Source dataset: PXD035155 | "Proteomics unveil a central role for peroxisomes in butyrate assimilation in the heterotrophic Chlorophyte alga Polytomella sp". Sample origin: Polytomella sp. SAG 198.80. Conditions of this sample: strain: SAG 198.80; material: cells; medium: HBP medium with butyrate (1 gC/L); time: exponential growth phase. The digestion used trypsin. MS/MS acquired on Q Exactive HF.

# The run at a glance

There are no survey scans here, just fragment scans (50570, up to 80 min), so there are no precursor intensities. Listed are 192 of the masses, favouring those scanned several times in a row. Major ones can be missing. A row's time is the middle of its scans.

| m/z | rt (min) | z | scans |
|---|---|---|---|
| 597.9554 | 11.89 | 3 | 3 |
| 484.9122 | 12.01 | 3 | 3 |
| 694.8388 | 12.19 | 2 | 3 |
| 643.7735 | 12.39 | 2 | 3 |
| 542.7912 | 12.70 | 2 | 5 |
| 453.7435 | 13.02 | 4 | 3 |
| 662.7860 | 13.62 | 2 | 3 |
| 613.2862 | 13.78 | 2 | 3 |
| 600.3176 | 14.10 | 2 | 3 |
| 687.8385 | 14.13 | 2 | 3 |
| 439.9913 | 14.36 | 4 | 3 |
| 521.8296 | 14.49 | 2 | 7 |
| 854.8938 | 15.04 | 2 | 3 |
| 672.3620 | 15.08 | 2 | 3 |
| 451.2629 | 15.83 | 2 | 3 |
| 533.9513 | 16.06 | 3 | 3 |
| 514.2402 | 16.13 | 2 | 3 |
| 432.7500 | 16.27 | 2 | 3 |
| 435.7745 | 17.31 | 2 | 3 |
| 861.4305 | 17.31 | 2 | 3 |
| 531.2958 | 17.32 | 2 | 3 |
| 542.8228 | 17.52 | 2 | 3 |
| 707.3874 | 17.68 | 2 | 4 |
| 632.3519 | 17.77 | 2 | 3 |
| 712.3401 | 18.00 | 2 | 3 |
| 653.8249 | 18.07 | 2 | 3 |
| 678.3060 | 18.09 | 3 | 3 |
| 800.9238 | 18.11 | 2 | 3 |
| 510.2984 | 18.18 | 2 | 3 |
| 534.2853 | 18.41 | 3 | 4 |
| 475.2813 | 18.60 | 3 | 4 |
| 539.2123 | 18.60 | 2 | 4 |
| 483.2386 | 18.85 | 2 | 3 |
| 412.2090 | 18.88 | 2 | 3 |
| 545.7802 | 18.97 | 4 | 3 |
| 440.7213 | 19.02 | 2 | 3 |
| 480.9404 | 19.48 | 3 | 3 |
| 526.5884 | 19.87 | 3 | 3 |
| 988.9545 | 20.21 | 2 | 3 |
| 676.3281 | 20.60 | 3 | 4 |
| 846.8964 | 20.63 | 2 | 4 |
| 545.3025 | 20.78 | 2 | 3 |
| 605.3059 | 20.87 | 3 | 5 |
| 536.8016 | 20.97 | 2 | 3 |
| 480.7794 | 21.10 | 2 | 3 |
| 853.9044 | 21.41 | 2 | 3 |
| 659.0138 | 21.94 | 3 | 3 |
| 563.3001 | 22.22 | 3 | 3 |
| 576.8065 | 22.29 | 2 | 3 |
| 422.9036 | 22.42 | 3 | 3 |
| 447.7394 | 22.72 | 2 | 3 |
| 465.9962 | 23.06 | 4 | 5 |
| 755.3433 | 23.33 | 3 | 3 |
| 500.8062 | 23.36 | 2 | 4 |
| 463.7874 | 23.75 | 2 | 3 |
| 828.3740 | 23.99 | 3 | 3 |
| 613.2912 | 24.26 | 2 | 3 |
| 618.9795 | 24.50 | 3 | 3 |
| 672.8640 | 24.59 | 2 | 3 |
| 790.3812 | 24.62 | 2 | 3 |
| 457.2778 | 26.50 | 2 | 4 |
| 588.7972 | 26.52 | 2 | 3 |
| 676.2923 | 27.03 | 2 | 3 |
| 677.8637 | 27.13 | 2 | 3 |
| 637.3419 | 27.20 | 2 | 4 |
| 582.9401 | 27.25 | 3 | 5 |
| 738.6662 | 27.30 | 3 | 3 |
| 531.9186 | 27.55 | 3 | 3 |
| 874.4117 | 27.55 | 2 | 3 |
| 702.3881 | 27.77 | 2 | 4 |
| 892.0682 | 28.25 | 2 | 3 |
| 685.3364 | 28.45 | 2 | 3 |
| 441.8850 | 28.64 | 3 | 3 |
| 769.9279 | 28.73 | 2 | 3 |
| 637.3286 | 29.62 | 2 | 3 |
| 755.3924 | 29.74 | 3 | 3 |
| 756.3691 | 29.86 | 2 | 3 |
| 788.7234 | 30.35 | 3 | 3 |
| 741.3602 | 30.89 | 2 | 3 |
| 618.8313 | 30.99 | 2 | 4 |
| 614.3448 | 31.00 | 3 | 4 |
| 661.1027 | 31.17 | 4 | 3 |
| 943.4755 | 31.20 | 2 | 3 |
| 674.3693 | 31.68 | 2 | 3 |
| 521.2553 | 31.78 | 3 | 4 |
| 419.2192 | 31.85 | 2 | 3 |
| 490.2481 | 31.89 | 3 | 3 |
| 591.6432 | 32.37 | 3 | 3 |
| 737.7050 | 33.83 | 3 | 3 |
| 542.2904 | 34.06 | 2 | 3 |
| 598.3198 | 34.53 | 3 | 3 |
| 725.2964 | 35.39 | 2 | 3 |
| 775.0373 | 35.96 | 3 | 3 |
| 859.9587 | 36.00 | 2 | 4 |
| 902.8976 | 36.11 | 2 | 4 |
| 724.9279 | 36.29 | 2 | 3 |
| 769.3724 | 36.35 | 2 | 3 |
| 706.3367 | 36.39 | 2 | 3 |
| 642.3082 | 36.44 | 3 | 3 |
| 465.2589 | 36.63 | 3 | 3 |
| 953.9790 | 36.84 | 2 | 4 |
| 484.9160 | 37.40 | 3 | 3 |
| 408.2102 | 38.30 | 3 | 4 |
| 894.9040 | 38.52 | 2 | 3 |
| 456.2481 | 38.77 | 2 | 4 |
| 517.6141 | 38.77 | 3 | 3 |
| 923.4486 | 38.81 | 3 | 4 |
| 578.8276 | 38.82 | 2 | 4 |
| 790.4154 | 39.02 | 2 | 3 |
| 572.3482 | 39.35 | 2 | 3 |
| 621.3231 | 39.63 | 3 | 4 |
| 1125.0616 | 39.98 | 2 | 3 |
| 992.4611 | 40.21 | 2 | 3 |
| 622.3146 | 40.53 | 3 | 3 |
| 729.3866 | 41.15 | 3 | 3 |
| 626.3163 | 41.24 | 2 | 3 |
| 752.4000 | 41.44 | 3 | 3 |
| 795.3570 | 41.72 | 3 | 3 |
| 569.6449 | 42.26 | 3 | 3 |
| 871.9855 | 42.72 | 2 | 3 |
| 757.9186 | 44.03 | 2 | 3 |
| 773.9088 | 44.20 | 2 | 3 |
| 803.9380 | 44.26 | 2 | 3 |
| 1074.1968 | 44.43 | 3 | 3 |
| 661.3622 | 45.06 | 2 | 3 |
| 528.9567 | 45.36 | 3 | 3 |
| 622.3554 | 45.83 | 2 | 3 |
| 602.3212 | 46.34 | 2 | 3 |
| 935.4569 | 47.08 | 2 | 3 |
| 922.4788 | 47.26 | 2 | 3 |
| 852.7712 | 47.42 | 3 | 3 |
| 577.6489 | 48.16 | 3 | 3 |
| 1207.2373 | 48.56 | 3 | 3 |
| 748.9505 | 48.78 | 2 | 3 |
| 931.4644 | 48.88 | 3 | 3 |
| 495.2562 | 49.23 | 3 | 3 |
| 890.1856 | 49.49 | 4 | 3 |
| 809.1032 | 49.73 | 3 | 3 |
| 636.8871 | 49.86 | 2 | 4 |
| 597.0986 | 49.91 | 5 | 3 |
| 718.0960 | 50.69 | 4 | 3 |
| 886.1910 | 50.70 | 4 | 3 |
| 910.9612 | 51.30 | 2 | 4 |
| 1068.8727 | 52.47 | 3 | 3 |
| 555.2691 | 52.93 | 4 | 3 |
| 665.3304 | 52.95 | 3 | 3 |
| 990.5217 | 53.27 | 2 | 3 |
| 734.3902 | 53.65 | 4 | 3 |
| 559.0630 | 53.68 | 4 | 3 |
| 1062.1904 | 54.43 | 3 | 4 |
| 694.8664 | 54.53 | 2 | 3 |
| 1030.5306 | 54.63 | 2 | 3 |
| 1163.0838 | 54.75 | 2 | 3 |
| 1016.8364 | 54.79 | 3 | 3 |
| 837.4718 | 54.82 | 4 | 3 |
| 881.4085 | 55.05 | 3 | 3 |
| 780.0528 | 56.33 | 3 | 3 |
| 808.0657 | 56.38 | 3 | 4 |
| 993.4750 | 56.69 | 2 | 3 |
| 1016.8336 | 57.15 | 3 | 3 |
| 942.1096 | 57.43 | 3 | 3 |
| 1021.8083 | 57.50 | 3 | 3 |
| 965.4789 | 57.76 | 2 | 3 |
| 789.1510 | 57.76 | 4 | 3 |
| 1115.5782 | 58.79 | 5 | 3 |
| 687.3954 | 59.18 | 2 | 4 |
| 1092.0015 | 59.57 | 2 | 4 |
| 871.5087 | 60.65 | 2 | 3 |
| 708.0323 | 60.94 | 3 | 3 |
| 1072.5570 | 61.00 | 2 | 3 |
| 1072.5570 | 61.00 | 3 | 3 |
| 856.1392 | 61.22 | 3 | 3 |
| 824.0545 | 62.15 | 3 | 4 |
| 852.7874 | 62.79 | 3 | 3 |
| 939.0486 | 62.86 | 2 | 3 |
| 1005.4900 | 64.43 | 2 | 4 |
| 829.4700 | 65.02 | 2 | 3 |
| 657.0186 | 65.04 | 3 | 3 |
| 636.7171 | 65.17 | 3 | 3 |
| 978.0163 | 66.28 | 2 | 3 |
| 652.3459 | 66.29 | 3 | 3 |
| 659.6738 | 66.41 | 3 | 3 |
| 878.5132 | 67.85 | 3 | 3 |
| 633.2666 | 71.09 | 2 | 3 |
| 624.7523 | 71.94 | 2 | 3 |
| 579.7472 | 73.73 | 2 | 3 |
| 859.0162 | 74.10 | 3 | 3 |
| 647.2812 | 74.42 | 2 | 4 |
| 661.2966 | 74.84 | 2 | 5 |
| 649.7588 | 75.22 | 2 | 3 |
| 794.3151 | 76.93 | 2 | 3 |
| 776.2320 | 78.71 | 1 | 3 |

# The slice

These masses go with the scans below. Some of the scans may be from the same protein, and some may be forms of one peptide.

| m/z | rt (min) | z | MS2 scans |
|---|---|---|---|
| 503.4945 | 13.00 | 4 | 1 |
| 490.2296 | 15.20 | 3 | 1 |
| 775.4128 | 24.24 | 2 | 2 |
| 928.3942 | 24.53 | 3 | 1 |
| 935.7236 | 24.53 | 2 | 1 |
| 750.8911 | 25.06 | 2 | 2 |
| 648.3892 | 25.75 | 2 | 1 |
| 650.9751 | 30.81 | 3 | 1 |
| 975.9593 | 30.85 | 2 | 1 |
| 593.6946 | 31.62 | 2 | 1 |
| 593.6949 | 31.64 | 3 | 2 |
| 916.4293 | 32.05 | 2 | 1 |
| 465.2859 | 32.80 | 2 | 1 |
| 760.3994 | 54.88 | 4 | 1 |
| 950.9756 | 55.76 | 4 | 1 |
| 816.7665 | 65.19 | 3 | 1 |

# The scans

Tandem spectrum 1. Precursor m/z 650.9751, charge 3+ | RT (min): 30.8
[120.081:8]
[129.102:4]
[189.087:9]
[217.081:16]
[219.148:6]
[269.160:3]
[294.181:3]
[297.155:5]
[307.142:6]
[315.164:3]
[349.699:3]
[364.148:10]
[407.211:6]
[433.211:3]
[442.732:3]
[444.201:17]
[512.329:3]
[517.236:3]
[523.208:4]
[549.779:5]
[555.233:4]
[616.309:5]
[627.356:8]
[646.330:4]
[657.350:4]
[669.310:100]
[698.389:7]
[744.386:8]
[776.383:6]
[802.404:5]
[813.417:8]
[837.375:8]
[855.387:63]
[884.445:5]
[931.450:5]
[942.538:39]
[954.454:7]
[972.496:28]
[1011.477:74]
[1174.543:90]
Call: SEFVGGTVYGVWPQHC[Carbamidomethyl]K (prob. 0.99)
Fragment matches:
120.081: imm F
129.102: y1-H2O+
189.087: a2+
217.081: b2+
307.142: y2+
315.164: internal-VGGT
364.148: b3+
444.201: y3+
523.208: internal-PQHC[Carbamidomethyl]
555.233: y4-NH3+
669.310: y5+
855.387: y6+
954.454: y7+
1011.477: y8+
1174.543: y9+

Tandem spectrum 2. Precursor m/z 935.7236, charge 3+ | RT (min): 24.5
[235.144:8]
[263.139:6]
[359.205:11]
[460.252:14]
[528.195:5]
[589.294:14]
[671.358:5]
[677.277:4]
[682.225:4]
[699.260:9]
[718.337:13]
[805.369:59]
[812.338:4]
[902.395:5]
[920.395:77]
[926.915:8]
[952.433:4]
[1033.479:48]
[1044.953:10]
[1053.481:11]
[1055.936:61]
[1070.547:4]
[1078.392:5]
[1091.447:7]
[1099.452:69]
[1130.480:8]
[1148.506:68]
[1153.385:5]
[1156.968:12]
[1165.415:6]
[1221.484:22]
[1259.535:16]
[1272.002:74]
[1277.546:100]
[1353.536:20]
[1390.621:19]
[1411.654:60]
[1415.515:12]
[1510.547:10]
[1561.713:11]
Call: VYTEDSPGDEEGNIEDLDSEETPSR with a sodium ion in place of a proton (+21.982 Da); the site is not settled (prob. 0.90)
Fragment matches:
235.144: a2+
263.139: b2+
359.205: y3+
460.252: y4+
589.294: y5+
677.277: b6-H2O+
718.337: y6+
805.369: y7+
902.395: y8-H2O+
920.395: y8+
1033.479: y9+
1055.936: y19++
1099.452: y20++
1148.506: y10+
1156.968: y21++
1221.484: y22++
1259.535: y11-H2O+
1272.002: y23++
1277.546: y11+
1353.536: y24++
1390.621: y12+
1415.515: b13+
1561.713: y14+

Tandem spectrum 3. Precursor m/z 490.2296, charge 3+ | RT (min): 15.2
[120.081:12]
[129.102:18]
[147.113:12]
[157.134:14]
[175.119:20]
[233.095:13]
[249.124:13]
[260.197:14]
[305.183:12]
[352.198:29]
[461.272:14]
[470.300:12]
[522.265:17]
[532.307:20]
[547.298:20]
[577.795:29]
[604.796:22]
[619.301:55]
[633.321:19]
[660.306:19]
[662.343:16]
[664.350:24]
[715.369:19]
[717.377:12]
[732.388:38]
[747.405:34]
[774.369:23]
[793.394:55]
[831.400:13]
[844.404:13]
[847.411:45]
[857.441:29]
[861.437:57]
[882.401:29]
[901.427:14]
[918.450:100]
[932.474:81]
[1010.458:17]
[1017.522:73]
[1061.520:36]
Call: MEFEANKELSDR (prob. 0.99)
Fragment matches:
120.081: imm F
175.119: y1+
233.095: a2+
522.265: y9-H2O++
604.796: y10++
619.301: y5+
660.306: y11-H2O++
747.405: y6+
844.404: y7-NH3+
861.437: y7+
932.474: y8+
1061.520: y9+

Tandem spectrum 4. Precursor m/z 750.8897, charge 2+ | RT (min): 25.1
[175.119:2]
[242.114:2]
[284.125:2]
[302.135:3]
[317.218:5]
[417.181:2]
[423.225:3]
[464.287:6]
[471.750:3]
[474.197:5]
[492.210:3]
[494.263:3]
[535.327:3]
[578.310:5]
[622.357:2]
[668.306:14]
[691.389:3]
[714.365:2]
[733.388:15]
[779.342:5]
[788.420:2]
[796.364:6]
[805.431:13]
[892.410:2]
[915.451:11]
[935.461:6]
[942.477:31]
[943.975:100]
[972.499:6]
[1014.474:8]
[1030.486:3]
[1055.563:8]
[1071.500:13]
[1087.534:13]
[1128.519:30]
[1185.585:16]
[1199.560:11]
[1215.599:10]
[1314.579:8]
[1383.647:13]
Call: TALC[Carbamidomethyl]IHNIAFQGR (prob. 0.99)
Fragment matches:
175.119: y1+
471.750: y8++
578.310: y5+
691.389: y6+
788.420: y7-NH3+
805.431: y7+
942.477: y8+
1055.563: y9+
1215.599: y10+

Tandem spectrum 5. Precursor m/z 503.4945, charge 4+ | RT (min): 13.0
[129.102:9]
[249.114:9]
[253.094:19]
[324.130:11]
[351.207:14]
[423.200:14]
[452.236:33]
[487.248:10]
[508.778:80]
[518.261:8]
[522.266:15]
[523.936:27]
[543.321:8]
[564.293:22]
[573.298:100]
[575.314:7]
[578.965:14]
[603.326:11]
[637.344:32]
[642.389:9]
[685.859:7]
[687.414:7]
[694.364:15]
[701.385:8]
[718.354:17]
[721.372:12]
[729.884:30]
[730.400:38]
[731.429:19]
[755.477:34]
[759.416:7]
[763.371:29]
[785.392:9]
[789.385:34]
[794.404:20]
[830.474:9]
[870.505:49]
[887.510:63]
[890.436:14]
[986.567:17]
Call: M[Oxidation]EFEANKELSDREQIR (prob. 0.99)
Fragment matches:
351.207: y5++
452.236: y7++
508.778: y8++
564.293: y9-H2O++
573.298: y9++
578.965: y14+++
637.344: y10++
685.859: y11-NH3++
694.364: y11++
721.372: y12-NH3++
729.884: y12++
785.392: y13-H2O++
794.404: y13++

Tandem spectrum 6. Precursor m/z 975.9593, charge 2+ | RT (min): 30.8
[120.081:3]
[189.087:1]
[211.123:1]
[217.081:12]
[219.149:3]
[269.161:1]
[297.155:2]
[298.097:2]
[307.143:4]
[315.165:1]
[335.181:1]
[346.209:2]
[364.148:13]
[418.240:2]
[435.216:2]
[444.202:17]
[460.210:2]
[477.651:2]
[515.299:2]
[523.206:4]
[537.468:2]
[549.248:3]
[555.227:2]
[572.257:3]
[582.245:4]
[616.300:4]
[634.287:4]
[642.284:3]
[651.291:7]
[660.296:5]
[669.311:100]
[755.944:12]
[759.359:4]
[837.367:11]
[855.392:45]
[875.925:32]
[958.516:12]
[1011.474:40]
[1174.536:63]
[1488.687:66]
The same neutral mass as scan 1, in a different charge state and at about the same time. Recurring here: that scan's b2+, b3+, y2+, y3+, y5+, y6+, y8+ and y9+.
Call: SEFVGGTVYGVWPQHC[Carbamidomethyl]K (prob. 0.99)
Fragment matches:
120.081: imm F
189.087: a2+
217.081: b2+
298.097: internal-HC[Carbamidomethyl]
307.143: y2+
315.165: internal-VGGT
364.148: b3+
444.202: y3+
523.206: internal-PQHC[Carbamidomethyl]
555.227: y4-NH3+
572.257: y4+
660.296: b7-H2O+
669.311: y5+
759.359: b8-H2O+
855.392: y6+
1011.474: y8+
1174.536: y9+
1488.687: y13+

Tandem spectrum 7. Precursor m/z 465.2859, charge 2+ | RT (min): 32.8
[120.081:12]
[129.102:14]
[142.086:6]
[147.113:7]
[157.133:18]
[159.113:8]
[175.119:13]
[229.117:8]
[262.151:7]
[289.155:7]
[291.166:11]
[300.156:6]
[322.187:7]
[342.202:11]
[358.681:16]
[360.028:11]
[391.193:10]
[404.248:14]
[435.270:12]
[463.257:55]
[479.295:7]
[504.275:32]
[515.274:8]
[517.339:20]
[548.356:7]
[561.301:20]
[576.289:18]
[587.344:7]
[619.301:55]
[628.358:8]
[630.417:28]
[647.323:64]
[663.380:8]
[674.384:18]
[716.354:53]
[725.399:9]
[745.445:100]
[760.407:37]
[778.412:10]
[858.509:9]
Call: ALDILLGSK (prob. 0.99)
Fragment matches:
129.102: y1-H2O+
147.113: y1+
157.133: a2+
291.166: y3+
300.156: b3+
342.202: internal-LDI
404.248: y4+
517.339: y5+
630.417: y6+
745.445: y7+

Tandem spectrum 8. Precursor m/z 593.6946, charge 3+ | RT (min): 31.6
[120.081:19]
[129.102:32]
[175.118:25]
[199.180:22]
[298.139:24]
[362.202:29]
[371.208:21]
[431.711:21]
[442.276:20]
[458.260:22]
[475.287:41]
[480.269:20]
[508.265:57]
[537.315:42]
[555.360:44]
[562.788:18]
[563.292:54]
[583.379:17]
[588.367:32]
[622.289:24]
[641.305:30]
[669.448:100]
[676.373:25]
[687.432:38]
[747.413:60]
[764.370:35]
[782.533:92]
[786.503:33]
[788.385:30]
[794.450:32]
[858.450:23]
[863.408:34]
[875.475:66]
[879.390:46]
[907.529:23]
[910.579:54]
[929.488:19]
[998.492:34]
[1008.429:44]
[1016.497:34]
Call: LLEKVPNAQVVILGTGK (prob. 0.90)
Fragment matches:
129.102: y1-H2O+
199.180: a2+
362.202: y4+
458.260: y5-NH3+
475.287: y5+
583.379: b5+
588.367: y6+
687.432: y7+
786.503: y8+

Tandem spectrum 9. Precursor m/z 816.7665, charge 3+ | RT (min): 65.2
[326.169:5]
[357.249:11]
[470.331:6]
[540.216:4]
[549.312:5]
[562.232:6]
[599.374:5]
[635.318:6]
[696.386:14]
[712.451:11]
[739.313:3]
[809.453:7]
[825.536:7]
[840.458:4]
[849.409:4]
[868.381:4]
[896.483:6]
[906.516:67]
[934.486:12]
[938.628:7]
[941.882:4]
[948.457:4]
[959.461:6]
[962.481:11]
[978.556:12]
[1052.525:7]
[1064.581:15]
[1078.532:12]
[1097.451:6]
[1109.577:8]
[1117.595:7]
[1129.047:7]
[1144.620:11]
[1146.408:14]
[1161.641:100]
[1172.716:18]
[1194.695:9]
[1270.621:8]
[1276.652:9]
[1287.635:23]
Call: QSLQAELGLPIDPSAPLFGFIGR with a sodium ion in place of a proton (+21.982 Da) (unlocalised) (prob. 0.40)
Fragment matches:
326.169: internal-PID
549.312: y5+
696.386: y6+
809.453: y7+
849.409: b8+
906.516: y8+
934.486: a9+
962.481: b9+
1064.581: y10+
1144.620: y11-NH3+
1161.641: y11+
1270.621: b12-NH3+
1276.652: y12+
1287.635: b12+

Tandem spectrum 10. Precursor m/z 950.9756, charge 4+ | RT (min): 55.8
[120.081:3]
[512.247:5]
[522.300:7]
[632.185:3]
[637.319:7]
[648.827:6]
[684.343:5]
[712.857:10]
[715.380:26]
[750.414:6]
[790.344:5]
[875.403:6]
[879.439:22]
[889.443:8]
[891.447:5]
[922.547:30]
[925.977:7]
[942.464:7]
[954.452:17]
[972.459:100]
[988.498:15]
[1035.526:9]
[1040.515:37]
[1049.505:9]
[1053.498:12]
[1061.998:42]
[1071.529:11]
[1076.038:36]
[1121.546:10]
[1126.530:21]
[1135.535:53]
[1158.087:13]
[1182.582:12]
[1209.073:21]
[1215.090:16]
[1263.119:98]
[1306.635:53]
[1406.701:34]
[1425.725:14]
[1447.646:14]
Call: SGIMSADKVVTVSPNYATEITRDESLGVELDSFLR isolated at M+1 (prob. 0.90)
Fragment matches:
120.081: imm F
522.300: y4+
637.319: y5+
750.414: y6+
879.439: y7+
889.443: b9+
988.498: b10+
1035.526: y9+
1040.515: y18++
1071.529: b11-H2O+
1076.038: y19++
1263.119: y22++
1306.635: y23++
1406.701: y25++

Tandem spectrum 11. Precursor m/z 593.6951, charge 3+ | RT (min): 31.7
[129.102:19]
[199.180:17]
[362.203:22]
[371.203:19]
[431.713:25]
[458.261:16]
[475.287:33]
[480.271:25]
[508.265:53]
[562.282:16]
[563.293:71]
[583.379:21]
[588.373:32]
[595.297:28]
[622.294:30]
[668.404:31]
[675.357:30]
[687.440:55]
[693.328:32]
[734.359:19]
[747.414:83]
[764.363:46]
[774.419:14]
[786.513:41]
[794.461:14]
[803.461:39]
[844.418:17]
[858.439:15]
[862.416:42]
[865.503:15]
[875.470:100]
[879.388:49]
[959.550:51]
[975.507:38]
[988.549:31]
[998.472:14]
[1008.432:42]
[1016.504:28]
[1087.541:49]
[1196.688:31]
The same precursor as scan 8 and at about the same time. Recurring here: scan 8's b5+, y4+, y5+, y6+, y7+ and y8+.
Call: LLEKVPNAQVVILGTGK (prob. 0.90)
Fragment matches:
129.102: y1-H2O+
199.180: a2+
362.203: y4+
458.261: y5-NH3+
475.287: y5+
583.379: b5+
588.373: y6+
687.440: y7+
786.513: y8+
865.503: b8+
1196.688: y12+

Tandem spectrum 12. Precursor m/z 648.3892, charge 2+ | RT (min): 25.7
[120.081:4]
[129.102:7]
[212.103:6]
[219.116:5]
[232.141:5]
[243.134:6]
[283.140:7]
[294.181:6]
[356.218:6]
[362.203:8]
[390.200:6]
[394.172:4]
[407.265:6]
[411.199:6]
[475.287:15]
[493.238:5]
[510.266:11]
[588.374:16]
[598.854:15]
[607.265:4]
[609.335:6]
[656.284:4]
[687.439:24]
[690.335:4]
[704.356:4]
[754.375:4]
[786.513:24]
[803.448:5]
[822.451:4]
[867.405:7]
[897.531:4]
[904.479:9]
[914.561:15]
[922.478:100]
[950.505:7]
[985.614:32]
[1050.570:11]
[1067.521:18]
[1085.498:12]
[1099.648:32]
Compared with scan 8, this peptide measures about 483.30 Da lighter. Recurring here: scan 8's y4+, y5+, y6+, y7+ and y8+.
Call: VPNAQVVILGTGK (prob. 0.99)
Fragment matches:
129.102: y1-H2O+
212.103: internal-PN
283.140: internal-PNA
362.203: y4+
411.199: internal-PNAQ
475.287: y5+
493.238: b5-NH3+
510.266: b5+
588.374: y6+
598.854: y12++
609.335: b6+
687.439: y7+
786.513: y8+
897.531: y9-NH3+
914.561: y9+
985.614: y10+
1099.648: y11+

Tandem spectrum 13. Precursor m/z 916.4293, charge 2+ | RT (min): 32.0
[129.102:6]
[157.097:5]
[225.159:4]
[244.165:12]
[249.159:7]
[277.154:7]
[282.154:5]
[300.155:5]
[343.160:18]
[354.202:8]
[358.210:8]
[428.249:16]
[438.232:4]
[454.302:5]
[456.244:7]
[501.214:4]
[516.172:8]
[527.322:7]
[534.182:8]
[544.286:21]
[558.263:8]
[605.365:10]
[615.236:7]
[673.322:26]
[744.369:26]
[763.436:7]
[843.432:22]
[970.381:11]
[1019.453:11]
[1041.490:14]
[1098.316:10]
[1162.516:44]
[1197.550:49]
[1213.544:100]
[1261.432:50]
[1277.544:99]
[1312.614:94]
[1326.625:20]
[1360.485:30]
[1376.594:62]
Call: GVEGIVN[Deamidated]GM[Oxidation]DVAEWNPK (prob. 0.90)
Fragment matches:
129.102: a2+
157.097: b2+
244.165: y2+
300.155: internal-EGI
343.160: b4+
358.210: y3+
428.249: a5+
438.232: b5-H2O+
456.244: b5+
544.286: y4+
673.322: y5+
744.369: y6+
843.432: y7+
1041.490: y9-CH4SO+
1162.516: y10+
1213.544: y11-CH4SO+
1277.544: y11+
1312.614: y12-CH4SO+

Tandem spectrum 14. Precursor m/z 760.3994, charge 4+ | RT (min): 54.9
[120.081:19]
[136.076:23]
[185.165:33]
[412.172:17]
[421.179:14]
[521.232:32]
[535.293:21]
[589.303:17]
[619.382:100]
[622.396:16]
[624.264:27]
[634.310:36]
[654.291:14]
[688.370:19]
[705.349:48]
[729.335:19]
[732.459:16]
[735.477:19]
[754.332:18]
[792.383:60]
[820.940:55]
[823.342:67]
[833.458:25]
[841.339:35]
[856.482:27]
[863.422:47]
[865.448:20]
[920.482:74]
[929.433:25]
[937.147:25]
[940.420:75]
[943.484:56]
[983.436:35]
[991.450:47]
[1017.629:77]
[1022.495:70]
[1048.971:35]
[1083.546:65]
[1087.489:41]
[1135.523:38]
Call: VLPFGHGEESVFVANDWHTALLPVYLK (prob. 0.60)
Fragment matches:
120.081: imm F
136.076: imm Y
185.165: a2+
619.382: y5+
732.459: y6+
792.383: b15++
820.940: y14++
1017.629: y9+

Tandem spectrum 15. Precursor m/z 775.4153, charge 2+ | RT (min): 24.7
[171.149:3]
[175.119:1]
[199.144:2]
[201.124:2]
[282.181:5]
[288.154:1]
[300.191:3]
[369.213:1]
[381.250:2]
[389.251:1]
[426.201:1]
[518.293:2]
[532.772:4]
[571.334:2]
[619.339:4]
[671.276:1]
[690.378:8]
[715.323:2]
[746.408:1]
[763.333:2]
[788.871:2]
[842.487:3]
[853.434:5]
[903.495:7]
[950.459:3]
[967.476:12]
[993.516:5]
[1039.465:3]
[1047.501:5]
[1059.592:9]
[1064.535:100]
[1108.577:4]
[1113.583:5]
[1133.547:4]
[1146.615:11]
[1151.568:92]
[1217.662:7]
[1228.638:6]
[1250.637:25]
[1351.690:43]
Call: VVTVSPNYATEITR (prob. 0.99)
Fragment matches:
171.149: a2+
175.119: y1+
199.144: b2+
201.124: internal-VT
282.181: b3-H2O+
288.154: internal-TVS
300.191: b3+
381.250: b4-H2O+
389.251: y3+
518.293: y4+
532.772: y9++
619.339: y5+
690.378: y6+
853.434: y7+
950.459: y8-NH3+
967.476: y8+
1047.501: y9-NH3+
1064.535: y9+
1133.547: y10-H2O+
1151.568: y10+
1250.637: y11+
1351.690: y12+

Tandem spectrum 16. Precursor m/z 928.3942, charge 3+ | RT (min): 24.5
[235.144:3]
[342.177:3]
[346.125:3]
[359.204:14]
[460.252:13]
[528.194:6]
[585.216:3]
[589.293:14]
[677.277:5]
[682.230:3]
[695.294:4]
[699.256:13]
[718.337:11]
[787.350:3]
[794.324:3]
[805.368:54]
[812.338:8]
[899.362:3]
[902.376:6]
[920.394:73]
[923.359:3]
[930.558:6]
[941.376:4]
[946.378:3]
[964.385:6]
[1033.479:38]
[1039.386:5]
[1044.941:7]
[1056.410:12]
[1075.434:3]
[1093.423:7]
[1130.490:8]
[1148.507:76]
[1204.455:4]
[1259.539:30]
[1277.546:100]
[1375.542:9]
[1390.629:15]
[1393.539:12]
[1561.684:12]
Relative to scan 2, this peptide measures about 21.99 Da lighter. The peaks in common include that scan's y6+, y7+, y8+, y9+, y10+, y11+, y12+ and y14+. Moved by the same mass, divided by the ion's charge: that scan's b13+ to 1393.539, y19++ to 1044.941.
Call: VYTEDSPGDEEGNIEDLDSEETPSR (prob. 0.99)
Fragment matches:
235.144: a2+
342.177: y3-NH3+
346.125: internal-TED
359.204: y3+
460.252: y4+
528.194: internal-PGDEE
585.216: internal-PGDEEG
589.293: y5+
677.277: b6-H2O+
695.294: b6+
718.337: y6+
787.350: y7-H2O+
805.368: y7+
902.376: y8-H2O+
920.394: y8+
946.378: b9-H2O+
964.385: b9+
1033.479: y9+
1044.941: y19++
1093.423: b10+
1130.490: y10-H2O+
1148.507: y10+
1204.455: b11-H2O+
1259.539: y11-H2O+
1277.546: y11+
1375.542: b13-H2O+
1390.629: y12+
1393.539: b13+
1561.684: y14+

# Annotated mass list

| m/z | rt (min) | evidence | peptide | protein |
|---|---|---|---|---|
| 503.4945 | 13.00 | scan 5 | M[Oxidation]EFEANKELSDREQIR | NADH dehydrogenase [ubiquinone] 1 beta subcomplex subunit 9 (A0A7S0UJY7) |
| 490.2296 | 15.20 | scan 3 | MEFEANKELSDR | NADH dehydrogenase [ubiquinone] 1 beta subcomplex subunit 9 (A0A7S0UJY7) |
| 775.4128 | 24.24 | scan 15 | VVTVSPNYATEITR | Starch synthase, chloroplastic/amyloplastic (A0A7S0USV1) |
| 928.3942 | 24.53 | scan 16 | VYTEDSPGDEEGNIEDLDSEETPSR | Starch synthase, chloroplastic/amyloplastic (A0A7S0USV1) |
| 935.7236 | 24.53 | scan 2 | VYTEDSPGDEEGNIEDLDSEETPSR plus a sodium ion in place of a proton (+21.982 Da), site not determined | Starch synthase, chloroplastic/amyloplastic (A0A7S0USV1) |
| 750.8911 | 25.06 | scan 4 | TALC[Carbamidomethyl]IHNIAFQGR | Starch synthase, chloroplastic/amyloplastic (A0A7S0USV1) |
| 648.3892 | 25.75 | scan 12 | VPNAQVVILGTGK | Starch synthase, chloroplastic/amyloplastic (A0A7S0USV1) |
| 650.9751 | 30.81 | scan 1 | SEFVGGTVYGVWPQHC[Carbamidomethyl]K | NADH dehydrogenase [ubiquinone] 1 beta subcomplex subunit 9 (A0A7S0UJY7) |
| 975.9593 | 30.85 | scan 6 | SEFVGGTVYGVWPQHC[Carbamidomethyl]K | NADH dehydrogenase [ubiquinone] 1 beta subcomplex subunit 9 (A0A7S0UJY7) |
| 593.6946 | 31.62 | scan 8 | LLEKVPNAQVVILGTGK | Starch synthase, chloroplastic/amyloplastic (A0A7S0USV1) |
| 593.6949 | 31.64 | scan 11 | LLEKVPNAQVVILGTGK | Starch synthase, chloroplastic/amyloplastic (A0A7S0USV1) |
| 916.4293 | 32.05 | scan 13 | GVEGIVN[Deamidated]GM[Oxidation]DVAEWNPK | Starch synthase, chloroplastic/amyloplastic (A0A7S0USV1) |
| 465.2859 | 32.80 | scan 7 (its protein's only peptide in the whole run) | ALDILLGSK | WDR36/Utp21 C-terminal domain-containing protein (A0A7S0V4Z5) (rests on one peptide) |
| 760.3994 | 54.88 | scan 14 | VLPFGHGEESVFVANDWHTALLPVYLK (uncertain) | Starch synthase, chloroplastic/amyloplastic (A0A7S0USV1), if the peptide is right |
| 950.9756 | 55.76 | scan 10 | SGIMSADKVVTVSPNYATEITRDESLGVELDSFLR isolated at M+1 | Starch synthase, chloroplastic/amyloplastic (A0A7S0USV1) |
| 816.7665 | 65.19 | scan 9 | QSLQAELGLPIDPSAPLFGFIGR and a sodium ion in place of a proton (+21.982 Da), position not fixed by the fragments (only a guess) | Starch synthase, chloroplastic/amyloplastic (A0A7S0USV1), if the peptide is right |

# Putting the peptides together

- Scans 1, 3, 5 and 6: 3 peptides of NADH dehydrogenase [ubiquinone] 1 beta subcomplex subunit 9 (PPAR00522_LOCUS1245, A0A7S0UJY7, Polytomella parva). These scans cover residues 45-60 and 82-98 of its 121 residues.
- Scans 2, 4, 8, 10, 11, 12, 13, 15 and 16: 7 peptides of Starch synthase, chloroplastic/amyloplastic (PPAR00522_LOCUS4721, A0A7S0USV1, Polytomella parva). These scans cover residues 266-278, 306-330, 340-374, 377-393 and 455-471 of its 500 residues. Scans 9 and 14 may belong here too.